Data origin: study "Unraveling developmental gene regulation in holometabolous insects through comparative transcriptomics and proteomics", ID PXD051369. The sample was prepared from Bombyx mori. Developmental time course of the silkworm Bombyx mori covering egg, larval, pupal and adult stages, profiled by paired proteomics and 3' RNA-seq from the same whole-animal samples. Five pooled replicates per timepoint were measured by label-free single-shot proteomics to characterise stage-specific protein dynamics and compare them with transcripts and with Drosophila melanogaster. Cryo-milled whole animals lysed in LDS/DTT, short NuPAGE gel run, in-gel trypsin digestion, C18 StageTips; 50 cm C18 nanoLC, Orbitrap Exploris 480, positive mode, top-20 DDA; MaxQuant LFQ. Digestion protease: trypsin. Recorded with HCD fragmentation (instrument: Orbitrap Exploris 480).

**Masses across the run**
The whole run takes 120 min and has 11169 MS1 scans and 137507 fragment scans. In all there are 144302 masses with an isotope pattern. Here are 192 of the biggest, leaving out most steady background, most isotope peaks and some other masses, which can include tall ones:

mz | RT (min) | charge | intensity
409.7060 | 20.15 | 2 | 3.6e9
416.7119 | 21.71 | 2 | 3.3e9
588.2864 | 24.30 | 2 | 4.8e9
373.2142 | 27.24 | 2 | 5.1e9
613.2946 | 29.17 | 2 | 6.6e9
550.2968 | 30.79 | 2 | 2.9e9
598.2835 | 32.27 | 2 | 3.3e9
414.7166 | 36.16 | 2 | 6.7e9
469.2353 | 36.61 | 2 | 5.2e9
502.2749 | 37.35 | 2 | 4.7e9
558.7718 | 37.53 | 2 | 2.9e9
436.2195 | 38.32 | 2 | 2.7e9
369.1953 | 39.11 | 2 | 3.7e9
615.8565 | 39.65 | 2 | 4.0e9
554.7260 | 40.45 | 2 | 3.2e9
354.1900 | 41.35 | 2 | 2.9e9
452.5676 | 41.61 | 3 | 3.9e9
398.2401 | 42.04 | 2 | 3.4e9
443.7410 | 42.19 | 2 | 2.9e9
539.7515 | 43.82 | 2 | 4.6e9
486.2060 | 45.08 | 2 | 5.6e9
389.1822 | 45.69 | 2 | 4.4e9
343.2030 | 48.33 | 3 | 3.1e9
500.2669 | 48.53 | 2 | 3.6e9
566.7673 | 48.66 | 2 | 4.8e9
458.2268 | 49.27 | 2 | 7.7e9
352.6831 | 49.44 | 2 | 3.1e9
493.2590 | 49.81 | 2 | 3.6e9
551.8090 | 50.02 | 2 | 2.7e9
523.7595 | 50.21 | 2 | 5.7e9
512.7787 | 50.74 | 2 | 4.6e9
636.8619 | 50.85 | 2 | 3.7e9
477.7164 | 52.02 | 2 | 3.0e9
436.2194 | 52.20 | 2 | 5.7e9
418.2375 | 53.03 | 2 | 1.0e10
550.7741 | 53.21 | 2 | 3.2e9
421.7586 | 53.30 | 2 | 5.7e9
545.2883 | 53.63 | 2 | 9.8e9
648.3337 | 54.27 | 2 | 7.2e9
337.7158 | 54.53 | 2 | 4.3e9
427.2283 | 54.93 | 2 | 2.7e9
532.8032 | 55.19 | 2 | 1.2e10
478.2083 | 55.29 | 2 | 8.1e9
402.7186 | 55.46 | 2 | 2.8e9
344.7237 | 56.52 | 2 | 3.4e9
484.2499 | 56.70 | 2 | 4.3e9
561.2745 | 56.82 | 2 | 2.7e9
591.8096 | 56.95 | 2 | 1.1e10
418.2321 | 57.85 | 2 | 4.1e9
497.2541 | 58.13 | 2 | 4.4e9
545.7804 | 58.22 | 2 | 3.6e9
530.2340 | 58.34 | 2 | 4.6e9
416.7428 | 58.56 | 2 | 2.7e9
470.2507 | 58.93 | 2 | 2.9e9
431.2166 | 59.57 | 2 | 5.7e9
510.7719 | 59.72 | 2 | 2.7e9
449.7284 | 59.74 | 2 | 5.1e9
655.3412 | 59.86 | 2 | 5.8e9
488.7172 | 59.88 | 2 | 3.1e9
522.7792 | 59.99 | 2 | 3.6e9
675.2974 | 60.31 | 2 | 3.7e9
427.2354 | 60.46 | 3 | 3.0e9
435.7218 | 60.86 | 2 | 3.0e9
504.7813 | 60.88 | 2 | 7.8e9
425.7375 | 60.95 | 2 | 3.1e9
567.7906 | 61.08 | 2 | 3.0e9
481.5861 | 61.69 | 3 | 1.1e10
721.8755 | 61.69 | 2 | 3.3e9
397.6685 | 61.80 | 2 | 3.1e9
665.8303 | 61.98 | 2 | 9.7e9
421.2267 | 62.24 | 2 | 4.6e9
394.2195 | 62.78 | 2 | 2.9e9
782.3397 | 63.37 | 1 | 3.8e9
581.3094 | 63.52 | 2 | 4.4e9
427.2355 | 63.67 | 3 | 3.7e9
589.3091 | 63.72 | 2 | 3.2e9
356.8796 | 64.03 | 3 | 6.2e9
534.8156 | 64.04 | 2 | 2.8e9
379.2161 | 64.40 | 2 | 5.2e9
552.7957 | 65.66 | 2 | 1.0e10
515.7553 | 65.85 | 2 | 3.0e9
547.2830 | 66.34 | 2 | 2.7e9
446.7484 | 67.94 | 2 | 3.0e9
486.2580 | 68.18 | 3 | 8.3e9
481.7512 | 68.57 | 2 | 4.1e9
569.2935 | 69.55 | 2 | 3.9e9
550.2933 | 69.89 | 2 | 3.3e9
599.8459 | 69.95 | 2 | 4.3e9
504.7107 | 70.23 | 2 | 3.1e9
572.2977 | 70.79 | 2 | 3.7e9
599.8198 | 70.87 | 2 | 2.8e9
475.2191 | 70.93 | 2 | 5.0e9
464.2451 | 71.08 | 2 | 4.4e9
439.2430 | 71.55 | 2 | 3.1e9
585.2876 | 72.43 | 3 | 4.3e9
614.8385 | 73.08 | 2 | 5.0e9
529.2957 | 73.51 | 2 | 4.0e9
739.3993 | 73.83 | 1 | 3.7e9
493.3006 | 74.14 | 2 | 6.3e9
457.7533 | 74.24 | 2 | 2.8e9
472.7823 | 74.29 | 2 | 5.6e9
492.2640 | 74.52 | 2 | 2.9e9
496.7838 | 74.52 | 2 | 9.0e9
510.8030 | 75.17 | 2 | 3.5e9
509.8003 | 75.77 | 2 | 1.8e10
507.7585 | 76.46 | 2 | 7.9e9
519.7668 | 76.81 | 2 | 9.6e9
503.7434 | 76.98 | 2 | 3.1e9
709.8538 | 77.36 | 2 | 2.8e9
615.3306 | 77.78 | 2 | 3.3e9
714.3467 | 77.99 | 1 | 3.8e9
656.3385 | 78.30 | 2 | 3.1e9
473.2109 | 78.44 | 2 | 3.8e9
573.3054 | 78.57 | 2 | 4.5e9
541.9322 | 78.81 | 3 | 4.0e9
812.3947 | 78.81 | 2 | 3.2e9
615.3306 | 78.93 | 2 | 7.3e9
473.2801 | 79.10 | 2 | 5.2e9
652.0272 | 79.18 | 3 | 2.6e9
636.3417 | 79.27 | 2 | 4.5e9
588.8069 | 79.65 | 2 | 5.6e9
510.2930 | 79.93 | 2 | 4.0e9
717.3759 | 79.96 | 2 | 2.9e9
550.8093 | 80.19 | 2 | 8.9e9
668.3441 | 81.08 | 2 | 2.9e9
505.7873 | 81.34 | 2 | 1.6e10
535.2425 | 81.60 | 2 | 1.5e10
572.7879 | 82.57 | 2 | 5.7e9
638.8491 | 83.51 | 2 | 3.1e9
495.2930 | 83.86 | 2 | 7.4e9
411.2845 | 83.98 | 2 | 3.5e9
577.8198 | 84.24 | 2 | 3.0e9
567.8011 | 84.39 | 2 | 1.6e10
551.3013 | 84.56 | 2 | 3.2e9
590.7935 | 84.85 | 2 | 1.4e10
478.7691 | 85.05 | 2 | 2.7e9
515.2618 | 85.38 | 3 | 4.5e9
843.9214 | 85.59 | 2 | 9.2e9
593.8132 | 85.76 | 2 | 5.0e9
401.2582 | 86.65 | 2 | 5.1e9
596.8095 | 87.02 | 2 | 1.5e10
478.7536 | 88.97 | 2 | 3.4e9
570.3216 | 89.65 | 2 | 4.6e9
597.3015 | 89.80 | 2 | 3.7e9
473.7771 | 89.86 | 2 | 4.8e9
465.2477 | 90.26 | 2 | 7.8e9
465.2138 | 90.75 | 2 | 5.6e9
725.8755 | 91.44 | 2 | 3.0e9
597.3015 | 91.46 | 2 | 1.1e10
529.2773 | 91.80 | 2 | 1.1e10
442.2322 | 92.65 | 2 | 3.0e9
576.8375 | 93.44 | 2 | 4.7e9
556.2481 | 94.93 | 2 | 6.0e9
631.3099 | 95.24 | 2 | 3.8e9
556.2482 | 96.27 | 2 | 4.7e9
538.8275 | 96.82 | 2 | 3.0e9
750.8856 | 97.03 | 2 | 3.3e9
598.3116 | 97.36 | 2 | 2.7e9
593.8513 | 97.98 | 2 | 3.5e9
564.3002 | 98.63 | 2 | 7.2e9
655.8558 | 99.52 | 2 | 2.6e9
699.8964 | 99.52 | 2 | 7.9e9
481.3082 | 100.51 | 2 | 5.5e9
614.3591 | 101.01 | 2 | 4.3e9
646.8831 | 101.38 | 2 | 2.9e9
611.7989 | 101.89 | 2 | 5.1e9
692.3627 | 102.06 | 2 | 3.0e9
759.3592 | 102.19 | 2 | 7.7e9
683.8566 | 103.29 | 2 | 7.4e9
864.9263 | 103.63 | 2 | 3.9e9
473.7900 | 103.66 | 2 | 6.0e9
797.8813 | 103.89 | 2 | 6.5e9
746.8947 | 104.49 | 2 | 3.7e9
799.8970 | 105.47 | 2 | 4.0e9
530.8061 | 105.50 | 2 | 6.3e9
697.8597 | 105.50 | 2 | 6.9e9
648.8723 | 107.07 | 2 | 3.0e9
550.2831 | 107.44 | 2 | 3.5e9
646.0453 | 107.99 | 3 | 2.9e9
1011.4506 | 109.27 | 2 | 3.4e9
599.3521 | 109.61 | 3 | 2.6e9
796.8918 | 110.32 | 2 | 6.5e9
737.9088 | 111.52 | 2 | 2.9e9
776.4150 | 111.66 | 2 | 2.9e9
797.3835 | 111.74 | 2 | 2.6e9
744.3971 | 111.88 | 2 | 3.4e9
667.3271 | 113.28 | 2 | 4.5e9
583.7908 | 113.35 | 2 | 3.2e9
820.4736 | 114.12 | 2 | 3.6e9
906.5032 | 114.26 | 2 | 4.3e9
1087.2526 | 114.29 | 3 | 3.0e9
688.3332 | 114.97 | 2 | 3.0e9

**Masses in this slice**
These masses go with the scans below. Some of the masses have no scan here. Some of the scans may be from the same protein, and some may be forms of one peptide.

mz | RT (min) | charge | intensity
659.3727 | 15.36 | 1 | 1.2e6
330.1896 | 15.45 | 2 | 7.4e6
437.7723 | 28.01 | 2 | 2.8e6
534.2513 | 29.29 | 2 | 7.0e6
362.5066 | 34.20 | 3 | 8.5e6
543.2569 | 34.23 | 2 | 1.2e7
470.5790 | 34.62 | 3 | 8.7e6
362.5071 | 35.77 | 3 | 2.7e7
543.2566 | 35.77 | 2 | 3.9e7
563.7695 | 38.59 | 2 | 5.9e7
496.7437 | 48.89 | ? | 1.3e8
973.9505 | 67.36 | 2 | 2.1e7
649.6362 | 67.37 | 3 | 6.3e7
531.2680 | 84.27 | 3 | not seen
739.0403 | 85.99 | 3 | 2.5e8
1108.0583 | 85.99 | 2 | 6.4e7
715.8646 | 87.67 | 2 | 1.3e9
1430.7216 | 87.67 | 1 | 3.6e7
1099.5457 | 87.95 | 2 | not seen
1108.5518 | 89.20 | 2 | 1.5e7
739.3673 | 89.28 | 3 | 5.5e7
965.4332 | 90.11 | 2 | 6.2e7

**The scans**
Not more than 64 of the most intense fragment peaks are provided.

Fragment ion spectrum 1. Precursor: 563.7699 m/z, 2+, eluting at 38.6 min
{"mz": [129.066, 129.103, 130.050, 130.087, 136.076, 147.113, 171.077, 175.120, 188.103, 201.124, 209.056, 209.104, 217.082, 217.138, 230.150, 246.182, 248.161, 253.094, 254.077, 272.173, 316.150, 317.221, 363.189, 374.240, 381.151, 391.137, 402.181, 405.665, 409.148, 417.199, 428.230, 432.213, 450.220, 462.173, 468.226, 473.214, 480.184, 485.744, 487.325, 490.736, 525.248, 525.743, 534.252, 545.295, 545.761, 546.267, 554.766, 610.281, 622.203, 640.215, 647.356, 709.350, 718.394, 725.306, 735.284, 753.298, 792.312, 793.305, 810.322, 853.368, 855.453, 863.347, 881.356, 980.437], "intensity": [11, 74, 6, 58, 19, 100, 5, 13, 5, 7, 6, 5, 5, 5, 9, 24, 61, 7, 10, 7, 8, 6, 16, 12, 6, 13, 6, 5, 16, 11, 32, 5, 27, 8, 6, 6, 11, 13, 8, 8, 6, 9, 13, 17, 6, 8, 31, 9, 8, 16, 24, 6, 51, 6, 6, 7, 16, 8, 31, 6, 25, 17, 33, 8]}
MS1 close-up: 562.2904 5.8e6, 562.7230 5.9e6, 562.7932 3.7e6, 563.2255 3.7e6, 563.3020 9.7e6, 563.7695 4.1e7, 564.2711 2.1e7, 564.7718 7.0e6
Ranked matches:
  [+42.0106]-NDHAC[+57.0215]LGAVK, probability 85%
Fragment matches: 129.066 a1; 129.103 y1-18; 130.087 y1-17; 147.113 y1; 209.104 internal HA; 246.182 y2; 253.094 internal DH; 254.077 b2-18; 317.221 y3; 374.240 y4; 381.151 a3; 391.137 b3-18; 402.181 internal AC[+57.0215]LG; 405.665 b7^2+; 409.148 b3; 428.230 y8^2+; 462.173 b4-18; 480.184 b4; 485.744 y9^2+; 487.325 y5; 554.766 p-18^2+; 622.203 b5-18; 640.215 b5; 647.356 y6; 718.394 y7; 725.306 a6; 735.284 b6-18; 753.298 b6; 792.312 b7-18; 810.322 b7; 853.368 a8; 855.453 y8; 863.347 b8-18; 881.356 b8; 980.437 b9

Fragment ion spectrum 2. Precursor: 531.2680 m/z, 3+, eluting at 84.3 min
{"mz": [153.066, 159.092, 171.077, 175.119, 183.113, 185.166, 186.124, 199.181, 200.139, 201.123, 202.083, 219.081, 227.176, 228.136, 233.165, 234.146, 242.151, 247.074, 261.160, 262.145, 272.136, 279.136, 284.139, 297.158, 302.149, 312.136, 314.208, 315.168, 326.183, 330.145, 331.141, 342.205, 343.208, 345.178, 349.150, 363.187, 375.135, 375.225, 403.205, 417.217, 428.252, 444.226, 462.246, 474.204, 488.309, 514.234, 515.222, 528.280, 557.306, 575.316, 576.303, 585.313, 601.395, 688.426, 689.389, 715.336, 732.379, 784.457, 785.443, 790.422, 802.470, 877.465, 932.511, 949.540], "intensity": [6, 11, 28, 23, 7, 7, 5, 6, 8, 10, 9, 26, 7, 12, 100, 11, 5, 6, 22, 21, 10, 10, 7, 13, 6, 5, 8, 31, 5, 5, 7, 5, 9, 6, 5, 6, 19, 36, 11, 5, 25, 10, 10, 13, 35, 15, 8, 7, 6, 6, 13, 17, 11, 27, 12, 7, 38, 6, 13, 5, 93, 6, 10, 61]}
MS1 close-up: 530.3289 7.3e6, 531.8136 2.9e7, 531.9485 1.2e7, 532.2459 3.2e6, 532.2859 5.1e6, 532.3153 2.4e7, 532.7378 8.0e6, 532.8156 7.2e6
Ranked matches:
  DMQVLQSTLNVESK, probability 90%
Fragment matches: 219.081 a2; 234.146 y2; 247.074 b2; 345.178 y3-18; 363.187 y3; 375.135 b3; 474.204 b4; 576.303 y5; 689.389 y6; 715.336 b6; 790.422 y7; 877.465 y8
Probable co-eluting peptide: IFNSIILDK/2 at m/z 531.81, with 261.160 b2; 375.225 y3; 488.309 y4; 601.395 y5; 688.426 y6; 802.470 y7; 949.540 y8

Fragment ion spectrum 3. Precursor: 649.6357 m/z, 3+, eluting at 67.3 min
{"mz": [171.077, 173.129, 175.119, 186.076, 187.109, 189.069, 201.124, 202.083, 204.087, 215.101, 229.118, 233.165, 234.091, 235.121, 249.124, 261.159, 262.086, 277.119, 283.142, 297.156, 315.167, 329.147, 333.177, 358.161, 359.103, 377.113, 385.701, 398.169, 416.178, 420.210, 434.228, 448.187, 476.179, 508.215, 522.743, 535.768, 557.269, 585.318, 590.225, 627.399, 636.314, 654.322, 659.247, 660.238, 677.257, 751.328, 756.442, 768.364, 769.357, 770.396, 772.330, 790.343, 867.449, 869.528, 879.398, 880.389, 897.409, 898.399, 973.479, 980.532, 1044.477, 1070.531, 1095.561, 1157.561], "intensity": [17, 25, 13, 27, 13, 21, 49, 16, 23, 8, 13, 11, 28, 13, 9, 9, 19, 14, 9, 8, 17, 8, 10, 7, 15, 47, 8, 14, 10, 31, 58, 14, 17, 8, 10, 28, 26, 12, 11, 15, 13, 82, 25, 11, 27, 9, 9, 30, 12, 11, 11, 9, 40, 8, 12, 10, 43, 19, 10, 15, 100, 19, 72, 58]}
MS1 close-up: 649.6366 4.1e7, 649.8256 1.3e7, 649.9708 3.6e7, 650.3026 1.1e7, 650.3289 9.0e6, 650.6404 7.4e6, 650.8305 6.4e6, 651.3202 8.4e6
Ranked matches:
  C[+57.0215]TDVNSIIFENPHSGEK, probability 99%
Fragment matches: 173.129 internal SI-28; 187.109 internal DV-28; 201.124 internal SI; 202.083 internal NS; 215.101 internal DV; 233.165 internal IF-28; 234.091 a2; 235.121 internal PH; 249.124 internal FE-28; 261.159 internal IF; 262.086 b2; 277.119 internal FE; 315.167 y3-18; 329.147 internal DVN; 333.177 y3; 359.103 b3-18; 377.113 b3; 416.178 internal DVNS; 420.210 y4; 448.187 a4; 476.179 b4; 508.215 internal PHSGE; 522.743 y9^2+; 557.269 y5; 590.225 b5; 636.314 y6-18; 654.322 y6; 659.247 b6-18; 677.257 b6; 768.364 y7; 772.330 b7-18; 790.343 b7; 879.398 y8-18; 880.389 y8-17; 897.409 y8; 1044.477 y9; 1157.561 y10

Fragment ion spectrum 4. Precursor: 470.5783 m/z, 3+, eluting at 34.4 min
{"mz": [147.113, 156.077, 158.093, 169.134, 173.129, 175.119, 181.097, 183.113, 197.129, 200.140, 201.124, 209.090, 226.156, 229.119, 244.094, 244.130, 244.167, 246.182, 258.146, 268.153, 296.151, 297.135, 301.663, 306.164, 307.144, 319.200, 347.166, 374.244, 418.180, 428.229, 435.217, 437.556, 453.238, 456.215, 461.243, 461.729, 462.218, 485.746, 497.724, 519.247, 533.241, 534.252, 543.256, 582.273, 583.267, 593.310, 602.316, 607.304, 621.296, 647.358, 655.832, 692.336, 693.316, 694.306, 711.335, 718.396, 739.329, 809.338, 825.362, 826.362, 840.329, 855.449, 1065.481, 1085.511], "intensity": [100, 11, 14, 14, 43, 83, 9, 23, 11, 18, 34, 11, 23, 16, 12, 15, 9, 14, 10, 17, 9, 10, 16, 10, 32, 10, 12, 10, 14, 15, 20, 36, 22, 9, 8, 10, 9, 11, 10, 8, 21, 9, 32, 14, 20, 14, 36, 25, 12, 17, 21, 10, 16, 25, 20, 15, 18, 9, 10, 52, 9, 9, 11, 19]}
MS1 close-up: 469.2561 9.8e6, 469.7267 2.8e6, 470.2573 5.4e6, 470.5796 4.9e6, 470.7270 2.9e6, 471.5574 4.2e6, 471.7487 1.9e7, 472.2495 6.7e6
Against scan 1, the neutral mass is about 283.19 Da heavier. Recurring here: that scan's y1, y2, y4, y6, y7, y8, y8^2+ and y9^2+. Moved by the same mass: scan 1's b3 to 692.336 (b6 here).
Ranked matches:
  VPKN[+0.9840]DHAC[+57.0215]LGAVK, probability 99%
Fragment matches: 147.113 y1; 169.134 a2; 197.129 b2; 244.167 y5^2+; 246.182 y2; 374.244 y4; 428.229 y8^2+; 437.556 y12^3+; 485.746 y9^2+; 534.252 y10-18^2+; 543.256 y10^2+; 607.304 y11^2+; 647.358 y6; 655.832 y12^2+; 692.336 b6; 718.396 y7; 855.449 y8; 1085.511 y10

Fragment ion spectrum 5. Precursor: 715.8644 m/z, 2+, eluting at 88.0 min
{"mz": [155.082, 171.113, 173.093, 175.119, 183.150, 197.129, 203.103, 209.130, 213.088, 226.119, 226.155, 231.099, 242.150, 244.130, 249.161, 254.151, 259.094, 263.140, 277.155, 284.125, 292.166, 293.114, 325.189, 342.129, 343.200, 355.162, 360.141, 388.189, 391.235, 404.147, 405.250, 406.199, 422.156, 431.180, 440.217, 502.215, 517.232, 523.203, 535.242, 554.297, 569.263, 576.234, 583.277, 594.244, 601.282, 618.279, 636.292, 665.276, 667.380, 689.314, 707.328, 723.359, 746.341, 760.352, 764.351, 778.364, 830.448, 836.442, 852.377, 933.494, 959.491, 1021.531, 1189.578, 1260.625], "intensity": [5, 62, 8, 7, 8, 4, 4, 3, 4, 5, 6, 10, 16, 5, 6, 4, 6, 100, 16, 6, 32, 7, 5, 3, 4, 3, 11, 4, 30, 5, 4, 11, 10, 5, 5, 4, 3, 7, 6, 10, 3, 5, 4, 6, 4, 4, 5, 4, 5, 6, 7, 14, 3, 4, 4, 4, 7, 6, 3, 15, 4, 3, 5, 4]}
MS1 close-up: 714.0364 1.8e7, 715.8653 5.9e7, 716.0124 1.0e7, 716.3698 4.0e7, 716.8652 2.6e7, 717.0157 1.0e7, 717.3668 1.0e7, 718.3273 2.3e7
Ranked matches:
  VAATEEYLYKPF, probability 99%
Fragment matches: 155.082 internal AT-18; 171.113 b2; 173.093 internal AT; 203.103 internal TE-28; 213.088 internal TE-18; 226.119 internal AAT-18; 226.155 internal KP; 231.099 internal TE; 242.150 b3; 244.130 internal AAT; 249.161 internal YL-28; 259.094 internal EE; 263.140 y2; 277.155 internal YL; 292.166 internal YK; 293.114 internal EY; 325.189 b4-18; 342.129 internal TEE-18; 343.200 b4; 360.141 internal TEE; 388.189 internal EYL-18; 391.235 y3; 404.147 internal EEY-18; 405.250 internal LYK; 406.199 internal EYL; 422.156 internal EEY; 431.180 internal ATEE; 440.217 internal YLY; 523.203 internal TEEY; 535.242 internal EEYL; 554.297 y4; 569.263 internal EYLY; 583.277 b6-18; 601.282 b6; 667.380 y5; 746.341 b7-18; 764.351 b7; 830.448 y6; 959.491 y7; 1189.578 y9; 1260.625 y10

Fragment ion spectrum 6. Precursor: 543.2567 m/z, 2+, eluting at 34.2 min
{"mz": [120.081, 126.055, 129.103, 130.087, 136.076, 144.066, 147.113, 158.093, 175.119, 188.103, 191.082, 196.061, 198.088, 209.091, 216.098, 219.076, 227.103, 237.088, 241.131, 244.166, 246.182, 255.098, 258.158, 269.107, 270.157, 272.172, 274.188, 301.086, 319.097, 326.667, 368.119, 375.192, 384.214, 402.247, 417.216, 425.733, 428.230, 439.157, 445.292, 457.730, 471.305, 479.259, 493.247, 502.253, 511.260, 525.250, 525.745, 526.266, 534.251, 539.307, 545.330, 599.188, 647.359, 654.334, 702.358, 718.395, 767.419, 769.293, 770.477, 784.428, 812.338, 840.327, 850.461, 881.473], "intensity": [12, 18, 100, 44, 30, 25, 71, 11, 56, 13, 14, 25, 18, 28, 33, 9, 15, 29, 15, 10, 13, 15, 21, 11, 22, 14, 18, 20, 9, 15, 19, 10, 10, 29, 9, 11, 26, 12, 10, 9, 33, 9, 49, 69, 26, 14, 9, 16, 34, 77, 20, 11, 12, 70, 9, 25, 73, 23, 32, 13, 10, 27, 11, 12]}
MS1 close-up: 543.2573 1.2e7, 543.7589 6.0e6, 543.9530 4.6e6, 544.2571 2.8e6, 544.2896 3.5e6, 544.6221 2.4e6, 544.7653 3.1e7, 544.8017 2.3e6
Relative to scan 4, this peptide measures about 324.21 Da lighter. The peaks in common include that scan's y1, y2, y5^2+, y6, y7 and y8^2+. Shifted by that mass: scan 4's b6 to 368.119 (b3 here).
Ranked matches:
  N[+0.9840]DHAC[+57.0215]LGAVK, probability 98%
Fragment matches: 129.103 y1-18; 130.087 y1-17; 147.113 y1; 244.166 y5^2+; 246.182 y2; 368.119 b3; 428.230 y8^2+; 439.157 b4; 534.251 p-18^2+; 599.188 b5; 647.359 y6; 718.395 y7; 769.293 b7; 812.338 a8; 840.327 b8

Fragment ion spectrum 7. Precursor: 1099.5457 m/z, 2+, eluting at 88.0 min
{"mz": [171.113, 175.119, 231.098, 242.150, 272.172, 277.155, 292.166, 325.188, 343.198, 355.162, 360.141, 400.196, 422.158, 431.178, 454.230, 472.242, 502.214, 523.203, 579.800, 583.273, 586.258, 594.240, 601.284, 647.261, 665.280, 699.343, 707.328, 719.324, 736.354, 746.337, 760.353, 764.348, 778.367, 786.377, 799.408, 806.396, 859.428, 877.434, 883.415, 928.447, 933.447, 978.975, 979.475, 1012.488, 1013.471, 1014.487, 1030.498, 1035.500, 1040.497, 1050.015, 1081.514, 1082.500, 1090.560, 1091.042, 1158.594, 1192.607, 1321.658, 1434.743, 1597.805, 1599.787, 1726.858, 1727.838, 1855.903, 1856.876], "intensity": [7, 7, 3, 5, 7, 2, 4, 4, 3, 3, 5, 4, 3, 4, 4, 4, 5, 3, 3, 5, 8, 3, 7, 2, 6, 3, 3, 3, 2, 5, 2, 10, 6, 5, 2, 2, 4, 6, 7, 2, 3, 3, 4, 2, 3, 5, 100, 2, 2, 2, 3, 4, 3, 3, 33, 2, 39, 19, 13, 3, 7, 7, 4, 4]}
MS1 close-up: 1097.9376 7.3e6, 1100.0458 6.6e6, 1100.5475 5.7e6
Compared with scan 5, this peptide measures about 767.36 Da heavier. Shared peaks include that scan's b2, b3, b4, b6 and b7. Moved by the same mass: that scan's y2 to 1030.498 (y10 here), y3 to 1158.594 (y11 here), y4 to 1321.658 (y12 here), y5 to 1434.743 (y13 here), y6 to 1597.805 (y14 here).
Ranked matches:
  VAATEEYLYKPFSIGEN[-17.0265]GAR, probability 70%
Fragment matches: 171.113 b2; 175.119 y1; 231.098 internal TE; 242.150 b3; 277.155 internal YL; 292.166 internal YK; 325.188 b4-18; 343.198 b4; 360.141 internal TEE; 400.196 y4; 422.158 internal EEY; 431.178 internal ATEE; 454.230 b5-18; 472.242 b5; 523.203 internal TEEY; 579.800 y11^2+; 583.273 b6-18; 586.258 y6; 601.284 b6; 699.343 y7; 736.354 a7; 746.337 b7-18; 764.348 b7; 786.377 y8; 799.408 y14^2+; 859.428 b8-18; 877.434 b8; 928.447 y16^2+; 933.447 y9; 978.975 y17^2+; 979.475 y17^2+ isotope; 1012.488 b19^2+; 1013.471 y10-17; 1014.487 y18^2+; 1030.498 y10; 1040.497 b9; 1050.015 y19^2+; 1158.594 y11; 1321.658 y12; 1434.743 y13; 1597.805 y14; 1726.858 y15; 1855.903 y16

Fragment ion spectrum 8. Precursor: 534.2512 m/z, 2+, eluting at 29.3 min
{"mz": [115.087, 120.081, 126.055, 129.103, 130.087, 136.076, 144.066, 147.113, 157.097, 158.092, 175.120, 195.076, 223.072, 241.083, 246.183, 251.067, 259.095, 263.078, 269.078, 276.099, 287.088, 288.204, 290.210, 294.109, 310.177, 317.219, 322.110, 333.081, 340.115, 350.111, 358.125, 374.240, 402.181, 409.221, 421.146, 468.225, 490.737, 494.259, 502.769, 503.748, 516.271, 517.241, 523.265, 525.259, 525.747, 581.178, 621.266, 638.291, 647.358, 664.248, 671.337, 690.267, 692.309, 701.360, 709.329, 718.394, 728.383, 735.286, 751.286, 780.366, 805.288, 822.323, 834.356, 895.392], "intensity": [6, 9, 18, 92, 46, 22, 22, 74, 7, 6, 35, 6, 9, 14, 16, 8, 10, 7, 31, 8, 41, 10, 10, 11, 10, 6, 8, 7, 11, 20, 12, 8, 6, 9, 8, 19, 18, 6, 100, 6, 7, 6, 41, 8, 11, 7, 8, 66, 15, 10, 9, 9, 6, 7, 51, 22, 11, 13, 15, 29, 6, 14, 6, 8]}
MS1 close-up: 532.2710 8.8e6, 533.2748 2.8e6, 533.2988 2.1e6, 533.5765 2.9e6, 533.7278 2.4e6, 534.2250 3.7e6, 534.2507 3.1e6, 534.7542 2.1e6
Against scan 6, this peptide measures about 18.01 Da lighter. The peaks in common include scan 6's y1, y2, y6 and y7. Shifted by that mass: scan 6's b3 to 350.111, b4 to 421.146, b5 to 581.178, b7 to 751.286, b8 to 822.323.
Ranked matches:
  N[-17.0265]DHAC[+57.0215]LGAVK, probability 70%
Fragment matches: 129.103 y1-18; 130.087 y1-17; 147.113 y1; 246.183 y2; 317.219 y3; 333.081 b3-17; 350.111 b3; 374.240 y4; 402.181 internal AC[+57.0215]LG; 421.146 b4; 581.178 b5; 647.358 y6; 701.360 y7-17; 718.394 y7; 751.286 b7; 805.288 b8-17; 822.323 b8

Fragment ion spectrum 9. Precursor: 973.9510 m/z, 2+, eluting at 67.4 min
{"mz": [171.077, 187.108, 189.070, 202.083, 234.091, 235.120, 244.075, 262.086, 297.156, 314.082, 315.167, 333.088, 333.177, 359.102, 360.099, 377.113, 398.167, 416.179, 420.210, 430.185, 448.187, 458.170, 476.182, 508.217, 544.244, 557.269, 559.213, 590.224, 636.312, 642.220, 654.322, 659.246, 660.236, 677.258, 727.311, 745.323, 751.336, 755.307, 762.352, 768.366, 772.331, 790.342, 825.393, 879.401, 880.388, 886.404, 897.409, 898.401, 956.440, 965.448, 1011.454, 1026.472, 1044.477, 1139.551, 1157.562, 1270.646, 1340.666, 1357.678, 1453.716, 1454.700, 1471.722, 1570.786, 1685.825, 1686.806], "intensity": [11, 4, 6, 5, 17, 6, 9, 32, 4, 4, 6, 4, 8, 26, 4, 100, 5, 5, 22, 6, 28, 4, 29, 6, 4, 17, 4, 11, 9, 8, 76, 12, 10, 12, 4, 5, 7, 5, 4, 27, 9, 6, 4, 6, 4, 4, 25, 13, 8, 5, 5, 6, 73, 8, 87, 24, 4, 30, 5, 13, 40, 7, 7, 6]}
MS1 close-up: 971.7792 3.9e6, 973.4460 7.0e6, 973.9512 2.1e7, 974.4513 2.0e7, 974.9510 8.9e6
Same neutral mass as scan 3, in a different charge state and at about the same time. Shared peaks include scan 3's y3, y4, y5, y6, y7, y8, y9 and y10.
Ranked matches:
  C[+57.0215]TDVNSIIFENPHSGEK, probability 99%
Fragment matches: 202.083 internal NS; 234.091 a2; 235.120 internal PH; 244.075 b2-18; 262.086 b2; 315.167 y3-18; 333.177 y3; 359.102 b3-18; 377.113 b3; 416.179 internal DVNS; 420.210 y4; 448.187 a4; 458.170 b4-18; 476.182 b4; 508.217 internal PHSGE; 557.269 y5; 590.224 b5; 636.312 y6-18; 654.322 y6; 659.246 b6-18; 660.236 b6-17; 677.258 b6; 751.336 y7-17; 762.352 a7; 768.366 y7; 772.331 b7-18; 790.342 b7; 879.401 y8-18; 880.388 y8-17; 886.404 b8-17; 897.409 y8; 1026.472 y9-18; 1044.477 y9; 1139.551 y10-18; 1157.562 y10; 1270.646 y11; 1357.678 y12; 1453.716 y13-18; 1454.700 y13-17; 1471.722 y13; 1570.786 y14; 1685.825 y15

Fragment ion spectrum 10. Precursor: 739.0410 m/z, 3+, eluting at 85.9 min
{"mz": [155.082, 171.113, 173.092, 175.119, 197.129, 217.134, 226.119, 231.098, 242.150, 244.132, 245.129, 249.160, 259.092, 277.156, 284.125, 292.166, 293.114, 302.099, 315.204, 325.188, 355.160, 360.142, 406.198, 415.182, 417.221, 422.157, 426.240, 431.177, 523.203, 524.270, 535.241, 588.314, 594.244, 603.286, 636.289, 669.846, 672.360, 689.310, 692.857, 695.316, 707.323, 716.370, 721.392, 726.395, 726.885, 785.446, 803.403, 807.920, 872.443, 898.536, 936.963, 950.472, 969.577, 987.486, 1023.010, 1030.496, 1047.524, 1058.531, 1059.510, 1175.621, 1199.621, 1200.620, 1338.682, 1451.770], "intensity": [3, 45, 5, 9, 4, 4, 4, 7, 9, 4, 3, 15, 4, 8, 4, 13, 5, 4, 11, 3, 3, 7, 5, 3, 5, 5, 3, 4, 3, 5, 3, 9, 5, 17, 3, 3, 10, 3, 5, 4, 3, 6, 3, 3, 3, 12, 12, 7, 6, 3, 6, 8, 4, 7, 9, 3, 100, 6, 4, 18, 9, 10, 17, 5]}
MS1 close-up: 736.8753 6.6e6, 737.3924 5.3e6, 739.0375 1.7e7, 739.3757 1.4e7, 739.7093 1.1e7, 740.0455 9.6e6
Against scan 5, this peptide measures about 784.39 Da heavier. Recurring here: that scan's b2 and b3. Shifted by that mass: that scan's y2 to 1047.524 (y10 here), y3 to 1175.621 (y11 here), y4 to 1338.682 (y12 here), y5 to 1451.770 (y13 here).
Ranked matches:
  VAATEEYLYKPFSIGENGAR, probability 99%
Fragment matches: 155.082 internal AT-18; 171.113 b2; 173.092 internal AT; 175.119 y1; 217.134 internal PF-28; 226.119 internal AAT-18; 231.098 internal TE; 242.150 b3; 244.132 internal AAT; 245.129 internal PF; 249.160 internal YL-28; 259.092 internal EE; 277.156 internal YL; 292.166 internal YK; 293.114 internal EY; 325.188 b4-18; 360.142 internal TEE; 406.198 internal EYL; 417.221 y4; 422.157 internal EEY; 431.177 internal ATEE; 523.203 internal TEEY; 524.270 y10^2+; 535.241 internal EEYL; 588.314 y11^2+; 603.286 y6; 669.846 y12^2+; 716.370 y7; 726.395 y13^2+; 803.403 y8; 807.920 y14^2+; 872.443 y15^2+; 936.963 y16^2+; 950.472 y9; 987.486 y17^2+; 1023.010 y18^2+; 1030.496 y10-17; 1047.524 y10; 1058.531 y19^2+; 1175.621 y11; 1338.682 y12; 1451.770 y13

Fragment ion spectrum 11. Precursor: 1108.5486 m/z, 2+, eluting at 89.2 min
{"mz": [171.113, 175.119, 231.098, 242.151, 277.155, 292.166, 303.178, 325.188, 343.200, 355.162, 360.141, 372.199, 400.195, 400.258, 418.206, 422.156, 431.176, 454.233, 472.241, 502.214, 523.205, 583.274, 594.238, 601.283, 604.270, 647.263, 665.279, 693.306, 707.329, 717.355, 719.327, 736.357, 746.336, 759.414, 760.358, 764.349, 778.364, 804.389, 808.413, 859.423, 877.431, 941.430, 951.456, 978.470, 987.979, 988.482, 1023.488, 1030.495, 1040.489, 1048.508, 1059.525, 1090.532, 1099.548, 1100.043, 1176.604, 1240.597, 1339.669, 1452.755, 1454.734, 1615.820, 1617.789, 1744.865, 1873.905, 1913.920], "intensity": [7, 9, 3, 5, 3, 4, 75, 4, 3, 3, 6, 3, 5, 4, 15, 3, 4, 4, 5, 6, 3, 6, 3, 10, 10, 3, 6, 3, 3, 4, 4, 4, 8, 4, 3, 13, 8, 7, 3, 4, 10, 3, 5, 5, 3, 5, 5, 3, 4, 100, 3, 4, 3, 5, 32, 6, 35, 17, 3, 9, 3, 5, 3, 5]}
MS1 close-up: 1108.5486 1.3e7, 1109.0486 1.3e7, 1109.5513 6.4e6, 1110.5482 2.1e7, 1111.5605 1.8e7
Against scan 10, this peptide measures about 0.98 Da heavier. Recurring here: that scan's b2, b3 and y1. Shifted by that mass: that scan's y4 to 418.206, y6 to 604.270, y7 to 717.355, y8 to 804.389, y9 to 951.456.
Ranked matches:
  VAATEEYLYKPFSIGEN[+0.9840]GAR, probability 99%
Fragment matches: 171.113 b2; 175.119 y1; 231.098 internal TE; 242.151 b3; 277.155 internal YL; 292.166 internal YK; 303.178 y3; 325.188 b4-18; 343.200 b4; 360.141 internal TEE; 400.195 y4-18; 418.206 y4; 422.156 internal EEY; 431.176 internal ATEE; 454.233 b5-18; 472.241 b5; 523.205 internal TEEY; 583.274 b6-18; 601.283 b6; 604.270 y6; 717.355 y7; 736.357 a7; 746.336 b7-18; 764.349 b7; 804.389 y8; 808.413 y14^2+; 859.423 b8-18; 877.431 b8; 951.456 y9; 987.979 y17^2+; 988.482 y17^2+ isotope; 1023.488 y18^2+; 1030.495 y10-18; 1040.489 b9; 1048.508 y10; 1099.548 p-18^2+; 1100.043 p-17^2+; 1176.604 y11; 1339.669 y12; 1452.755 y13; 1615.820 y14; 1744.865 y15; 1873.905 y16; 1913.920 b17

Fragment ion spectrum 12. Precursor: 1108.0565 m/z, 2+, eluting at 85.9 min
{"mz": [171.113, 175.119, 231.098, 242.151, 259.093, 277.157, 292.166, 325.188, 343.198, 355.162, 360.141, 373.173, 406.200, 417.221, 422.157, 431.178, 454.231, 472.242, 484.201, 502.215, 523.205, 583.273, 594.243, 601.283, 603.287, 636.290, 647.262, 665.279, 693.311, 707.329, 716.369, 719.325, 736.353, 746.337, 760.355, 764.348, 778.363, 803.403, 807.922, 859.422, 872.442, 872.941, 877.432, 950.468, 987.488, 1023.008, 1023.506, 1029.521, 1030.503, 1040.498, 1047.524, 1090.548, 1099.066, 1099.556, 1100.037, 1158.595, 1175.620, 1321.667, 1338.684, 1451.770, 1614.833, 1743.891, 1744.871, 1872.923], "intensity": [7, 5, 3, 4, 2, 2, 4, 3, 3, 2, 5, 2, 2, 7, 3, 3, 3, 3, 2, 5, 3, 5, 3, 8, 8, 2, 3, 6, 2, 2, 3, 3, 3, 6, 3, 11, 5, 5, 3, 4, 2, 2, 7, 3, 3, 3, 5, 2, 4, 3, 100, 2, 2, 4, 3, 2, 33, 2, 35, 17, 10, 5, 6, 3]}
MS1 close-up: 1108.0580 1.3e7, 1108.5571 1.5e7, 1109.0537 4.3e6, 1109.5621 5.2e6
Same neutral mass as scan 10, at another charge and at about the same time. Shared peaks include that scan's y10, y11, y12, y13, y14^2+, y15^2+, y17^2+ and y18^2+.
Ranked matches:
  VAATEEYLYKPFSIGENGAR, probability 99%
Fragment matches: 171.113 b2; 175.119 y1; 231.098 internal TE; 242.151 b3; 259.093 internal EE; 277.157 internal YL; 292.166 internal YK; 325.188 b4-18; 343.198 b4; 360.141 internal TEE; 373.173 internal AATE; 406.200 internal EYL; 417.221 y4; 422.157 internal EEY; 431.178 internal ATEE; 454.231 b5-18; 472.242 b5; 523.205 internal TEEY; 583.273 b6-18; 601.283 b6; 603.287 y6; 716.369 y7; 736.353 a7; 746.337 b7-18; 764.348 b7; 803.403 y8; 807.922 y14^2+; 859.422 b8-18; 872.442 y15^2+; 872.941 y15^2+ isotope; 877.432 b8; 950.468 y9; 987.488 y17^2+; 1023.008 y18^2+; 1023.506 y18^2+ isotope; 1029.521 y10-18; 1030.503 y10-17; 1040.498 b9; 1047.524 y10; 1158.595 y11-17; 1175.620 y11; 1321.667 y12-17; 1338.684 y12; 1451.770 y13; 1614.833 y14; 1872.923 y16

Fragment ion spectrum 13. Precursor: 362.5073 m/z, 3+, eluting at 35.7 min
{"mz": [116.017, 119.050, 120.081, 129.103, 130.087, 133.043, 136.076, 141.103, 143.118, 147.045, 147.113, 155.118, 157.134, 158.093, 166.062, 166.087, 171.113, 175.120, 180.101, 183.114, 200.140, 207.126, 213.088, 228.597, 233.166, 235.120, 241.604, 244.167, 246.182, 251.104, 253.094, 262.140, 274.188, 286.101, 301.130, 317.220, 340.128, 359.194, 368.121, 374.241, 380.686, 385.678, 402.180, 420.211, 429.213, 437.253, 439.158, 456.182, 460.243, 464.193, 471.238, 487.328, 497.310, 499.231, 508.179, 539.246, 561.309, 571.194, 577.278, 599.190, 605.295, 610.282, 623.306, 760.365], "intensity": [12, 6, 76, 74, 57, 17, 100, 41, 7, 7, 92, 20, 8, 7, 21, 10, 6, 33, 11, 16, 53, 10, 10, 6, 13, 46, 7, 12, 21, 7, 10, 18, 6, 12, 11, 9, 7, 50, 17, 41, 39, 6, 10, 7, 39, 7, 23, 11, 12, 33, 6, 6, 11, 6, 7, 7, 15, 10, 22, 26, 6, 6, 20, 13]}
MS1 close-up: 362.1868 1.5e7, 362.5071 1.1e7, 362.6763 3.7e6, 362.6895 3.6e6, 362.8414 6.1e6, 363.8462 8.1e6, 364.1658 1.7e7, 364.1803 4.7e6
Same neutral mass as scan 6, at another charge. The peaks in common include scan 6's b3, b4, b5, y1, y2 and y5^2+.
Ranked matches:
  N[+0.9840]DHAC[+57.0215]LGAVK, probability 95%
Fragment matches: 129.103 y1-18; 130.087 y1-17; 133.043 imm(C(cam)); 147.113 y1; 244.167 y5^2+; 246.182 y2; 317.220 y3; 340.128 a3; 368.121 b3; 374.241 y4; 402.180 internal AC[+57.0215]LG; 439.158 b4; 487.328 y5; 571.194 a5; 599.190 b5

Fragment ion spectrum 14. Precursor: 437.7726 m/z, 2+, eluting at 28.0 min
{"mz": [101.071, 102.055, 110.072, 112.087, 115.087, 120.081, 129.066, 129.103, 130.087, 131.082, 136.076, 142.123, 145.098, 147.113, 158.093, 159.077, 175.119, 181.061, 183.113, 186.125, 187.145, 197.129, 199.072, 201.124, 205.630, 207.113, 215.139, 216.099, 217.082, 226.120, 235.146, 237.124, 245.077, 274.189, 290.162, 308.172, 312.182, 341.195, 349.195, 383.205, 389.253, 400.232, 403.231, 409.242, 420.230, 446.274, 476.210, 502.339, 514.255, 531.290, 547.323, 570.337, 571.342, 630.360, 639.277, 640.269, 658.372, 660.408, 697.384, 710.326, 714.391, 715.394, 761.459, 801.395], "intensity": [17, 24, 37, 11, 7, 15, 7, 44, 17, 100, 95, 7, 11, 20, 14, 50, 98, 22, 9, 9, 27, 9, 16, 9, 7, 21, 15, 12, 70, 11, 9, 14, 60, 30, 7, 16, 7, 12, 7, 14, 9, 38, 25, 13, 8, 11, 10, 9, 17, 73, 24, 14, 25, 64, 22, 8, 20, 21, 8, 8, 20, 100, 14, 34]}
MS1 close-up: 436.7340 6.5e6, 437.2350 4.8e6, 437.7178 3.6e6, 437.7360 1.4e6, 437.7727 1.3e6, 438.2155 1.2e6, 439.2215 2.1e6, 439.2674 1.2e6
Ranked matches:
  LTLTGK[+57.0215]GK, probability 40%
Fragment matches: 129.103 y1-18; 130.087 y1-17; 147.113 y1; 186.125 y2-18; 187.145 a2; 197.129 b2-18; 215.139 b2; 389.253 y3; 446.274 y4; 547.323 y5; 660.408 y6; 761.459 y7

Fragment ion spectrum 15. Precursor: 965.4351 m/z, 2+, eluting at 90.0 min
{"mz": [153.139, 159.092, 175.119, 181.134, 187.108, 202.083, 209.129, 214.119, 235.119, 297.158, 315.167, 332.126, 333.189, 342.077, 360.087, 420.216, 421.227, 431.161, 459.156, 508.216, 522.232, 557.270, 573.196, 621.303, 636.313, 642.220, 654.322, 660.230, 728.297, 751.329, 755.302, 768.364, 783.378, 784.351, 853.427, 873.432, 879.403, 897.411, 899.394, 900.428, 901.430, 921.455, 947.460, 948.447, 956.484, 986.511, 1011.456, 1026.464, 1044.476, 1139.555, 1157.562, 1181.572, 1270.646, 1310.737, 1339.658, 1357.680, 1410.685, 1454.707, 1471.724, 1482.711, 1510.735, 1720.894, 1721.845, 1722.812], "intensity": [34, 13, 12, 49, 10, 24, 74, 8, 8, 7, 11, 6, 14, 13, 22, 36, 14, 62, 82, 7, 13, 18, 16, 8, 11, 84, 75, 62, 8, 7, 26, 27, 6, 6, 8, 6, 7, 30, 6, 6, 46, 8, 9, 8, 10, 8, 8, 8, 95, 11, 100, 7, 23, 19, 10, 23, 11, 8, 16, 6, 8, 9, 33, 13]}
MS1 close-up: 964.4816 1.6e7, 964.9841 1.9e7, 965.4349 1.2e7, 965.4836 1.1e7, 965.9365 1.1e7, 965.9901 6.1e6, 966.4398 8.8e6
Against scan 3, this peptide measures about 17.03 Da lighter. The peaks in common include that scan's y5, y6, y7, y8, y9 and y10. Shifted by that mass: that scan's b3 to 360.087, b4 to 459.156, b5 to 573.196, b6 to 660.230.
Ranked matches:
  C[+39.9949]TDVNSIIFENPHSGEK, probability 70%
Fragment matches: 202.083 internal NS; 214.119 internal VN; 235.119 internal PH; 315.167 y3-18; 342.077 b3-18; 360.087 b3; 431.161 a4; 459.156 b4; 508.216 internal PHSGE; 557.270 y5; 573.196 b5; 636.313 y6-18; 642.220 b6-18; 654.322 y6; 660.230 b6; 755.302 b7-18; 768.364 y7; 879.403 y8-18; 897.411 y8; 1026.464 y9-18; 1044.476 y9; 1139.555 y10-18; 1157.562 y10; 1270.646 y11; 1339.658 y12-18; 1357.680 y12; 1454.707 y13-17; 1471.724 y13

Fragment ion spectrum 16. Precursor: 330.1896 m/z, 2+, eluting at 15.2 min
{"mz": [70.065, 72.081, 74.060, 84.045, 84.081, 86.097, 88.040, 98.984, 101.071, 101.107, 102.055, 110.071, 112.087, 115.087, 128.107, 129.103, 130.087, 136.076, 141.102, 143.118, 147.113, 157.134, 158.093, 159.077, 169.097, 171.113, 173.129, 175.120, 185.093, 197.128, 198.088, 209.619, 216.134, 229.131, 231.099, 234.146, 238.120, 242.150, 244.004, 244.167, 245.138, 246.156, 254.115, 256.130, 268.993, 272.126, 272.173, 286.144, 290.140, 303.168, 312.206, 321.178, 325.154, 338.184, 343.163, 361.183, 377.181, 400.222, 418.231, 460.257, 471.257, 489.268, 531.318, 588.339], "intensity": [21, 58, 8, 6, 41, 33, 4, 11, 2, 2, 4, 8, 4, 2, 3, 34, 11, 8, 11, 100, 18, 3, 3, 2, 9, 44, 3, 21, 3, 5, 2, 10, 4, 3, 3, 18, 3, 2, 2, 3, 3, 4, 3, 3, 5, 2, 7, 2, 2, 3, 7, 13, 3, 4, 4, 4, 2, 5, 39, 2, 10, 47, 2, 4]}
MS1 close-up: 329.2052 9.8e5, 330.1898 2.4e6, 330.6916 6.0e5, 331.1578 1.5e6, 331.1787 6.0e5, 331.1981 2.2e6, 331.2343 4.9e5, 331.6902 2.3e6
Ranked matches:
  AVAPSSK, probability 95%
Fragment matches: 70.065 imm(P); 72.081 imm(V); 84.081 imm(K-17); 101.107 imm(K); 129.103 y1-18; 130.087 y1-17; 141.102 internal AP-28; 143.118 a2; 147.113 y1; 169.097 internal AP; 171.113 b2; 185.093 internal PS; 209.619 y4^2+; 216.134 y2-18; 234.146 y2; 238.120 internal APS-18; 242.150 b3; 245.138 y5^2+; 254.115 internal PSS-18; 256.130 internal APS; 272.126 internal PSS; 303.168 y3-18; 321.178 y3; 343.163 internal APSS; 400.222 y4-18; 418.231 y4; 471.257 y5-18; 489.268 y5; 588.339 y6

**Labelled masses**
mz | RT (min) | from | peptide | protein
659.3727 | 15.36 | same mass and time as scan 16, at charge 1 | AVAPSSK | Apolipophorins (A0A8R2AHC4)
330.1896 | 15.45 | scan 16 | AVAPSSK | Apolipophorins (A0A8R2AHC4)
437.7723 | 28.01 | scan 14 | LTLTGK[+57.0215]GK (only a guess) | Apolipophorins (A0A8R2AHC4), if the peptide is right
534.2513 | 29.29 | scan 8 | N[-17.0265]DHAC[+57.0215]LGAVK (uncertain) | Apolipophorins (A0A8R2AHC4), if the peptide is right
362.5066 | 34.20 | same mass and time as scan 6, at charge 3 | N[+0.9840]DHAC[+57.0215]LGAVK | Apolipophorins (A0A8R2AHC4)
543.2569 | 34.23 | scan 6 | N[+0.9840]DHAC[+57.0215]LGAVK | Apolipophorins (A0A8R2AHC4)
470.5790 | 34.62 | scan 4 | VPKN[+0.9840]DHAC[+57.0215]LGAVK | Apolipophorins (A0A8R2AHC4)
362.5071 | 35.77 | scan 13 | N[+0.9840]DHAC[+57.0215]LGAVK | Apolipophorins (A0A8R2AHC4)
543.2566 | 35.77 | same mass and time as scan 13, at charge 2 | N[+0.9840]DHAC[+57.0215]LGAVK | Apolipophorins (A0A8R2AHC4)
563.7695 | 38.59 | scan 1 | [+42.0106]-NDHAC[+57.0215]LGAVK | Apolipophorins (A0A8R2AHC4)
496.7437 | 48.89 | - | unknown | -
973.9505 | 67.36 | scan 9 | C[+57.0215]TDVNSIIFENPHSGEK | Apolipophorins (A0A8R2AHC4)
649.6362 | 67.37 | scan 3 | C[+57.0215]TDVNSIIFENPHSGEK | Apolipophorins (A0A8R2AHC4)
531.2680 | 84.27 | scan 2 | DMQVLQSTLNVESK | Apolipophorins (A0A8R2AHC4)
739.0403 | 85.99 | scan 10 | VAATEEYLYKPFSIGENGAR | Apolipophorins (A0A8R2AHC4)
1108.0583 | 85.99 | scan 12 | VAATEEYLYKPFSIGENGAR | Apolipophorins (A0A8R2AHC4)
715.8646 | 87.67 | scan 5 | VAATEEYLYKPF | Apolipophorins (A0A8R2AHC4)
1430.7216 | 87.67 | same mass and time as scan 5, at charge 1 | VAATEEYLYKPF | Apolipophorins (A0A8R2AHC4)
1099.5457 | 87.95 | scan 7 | VAATEEYLYKPFSIGEN[-17.0265]GAR (uncertain) | Apolipophorins (A0A8R2AHC4), if the peptide is right
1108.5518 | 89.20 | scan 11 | VAATEEYLYKPFSIGEN[+0.9840]GAR | Apolipophorins (A0A8R2AHC4)
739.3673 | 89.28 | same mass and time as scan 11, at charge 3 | VAATEEYLYKPFSIGEN[+0.9840]GAR | Apolipophorins (A0A8R2AHC4)
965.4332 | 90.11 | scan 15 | C[+39.9949]TDVNSIIFENPHSGEK (uncertain) | Apolipophorins (A0A8R2AHC4), if the peptide is right

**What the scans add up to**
- Scans 1, 2, 3, 4, 5, 6, 9, 10, 11, 12, 13 and 16: 7 peptides of Apolipophorins (A0A8R2AHC4). These scans cover residues 207-220, 229-248 and 263-299 of its 3317 residues. Scans 7, 8, 14 and 15 may belong here too.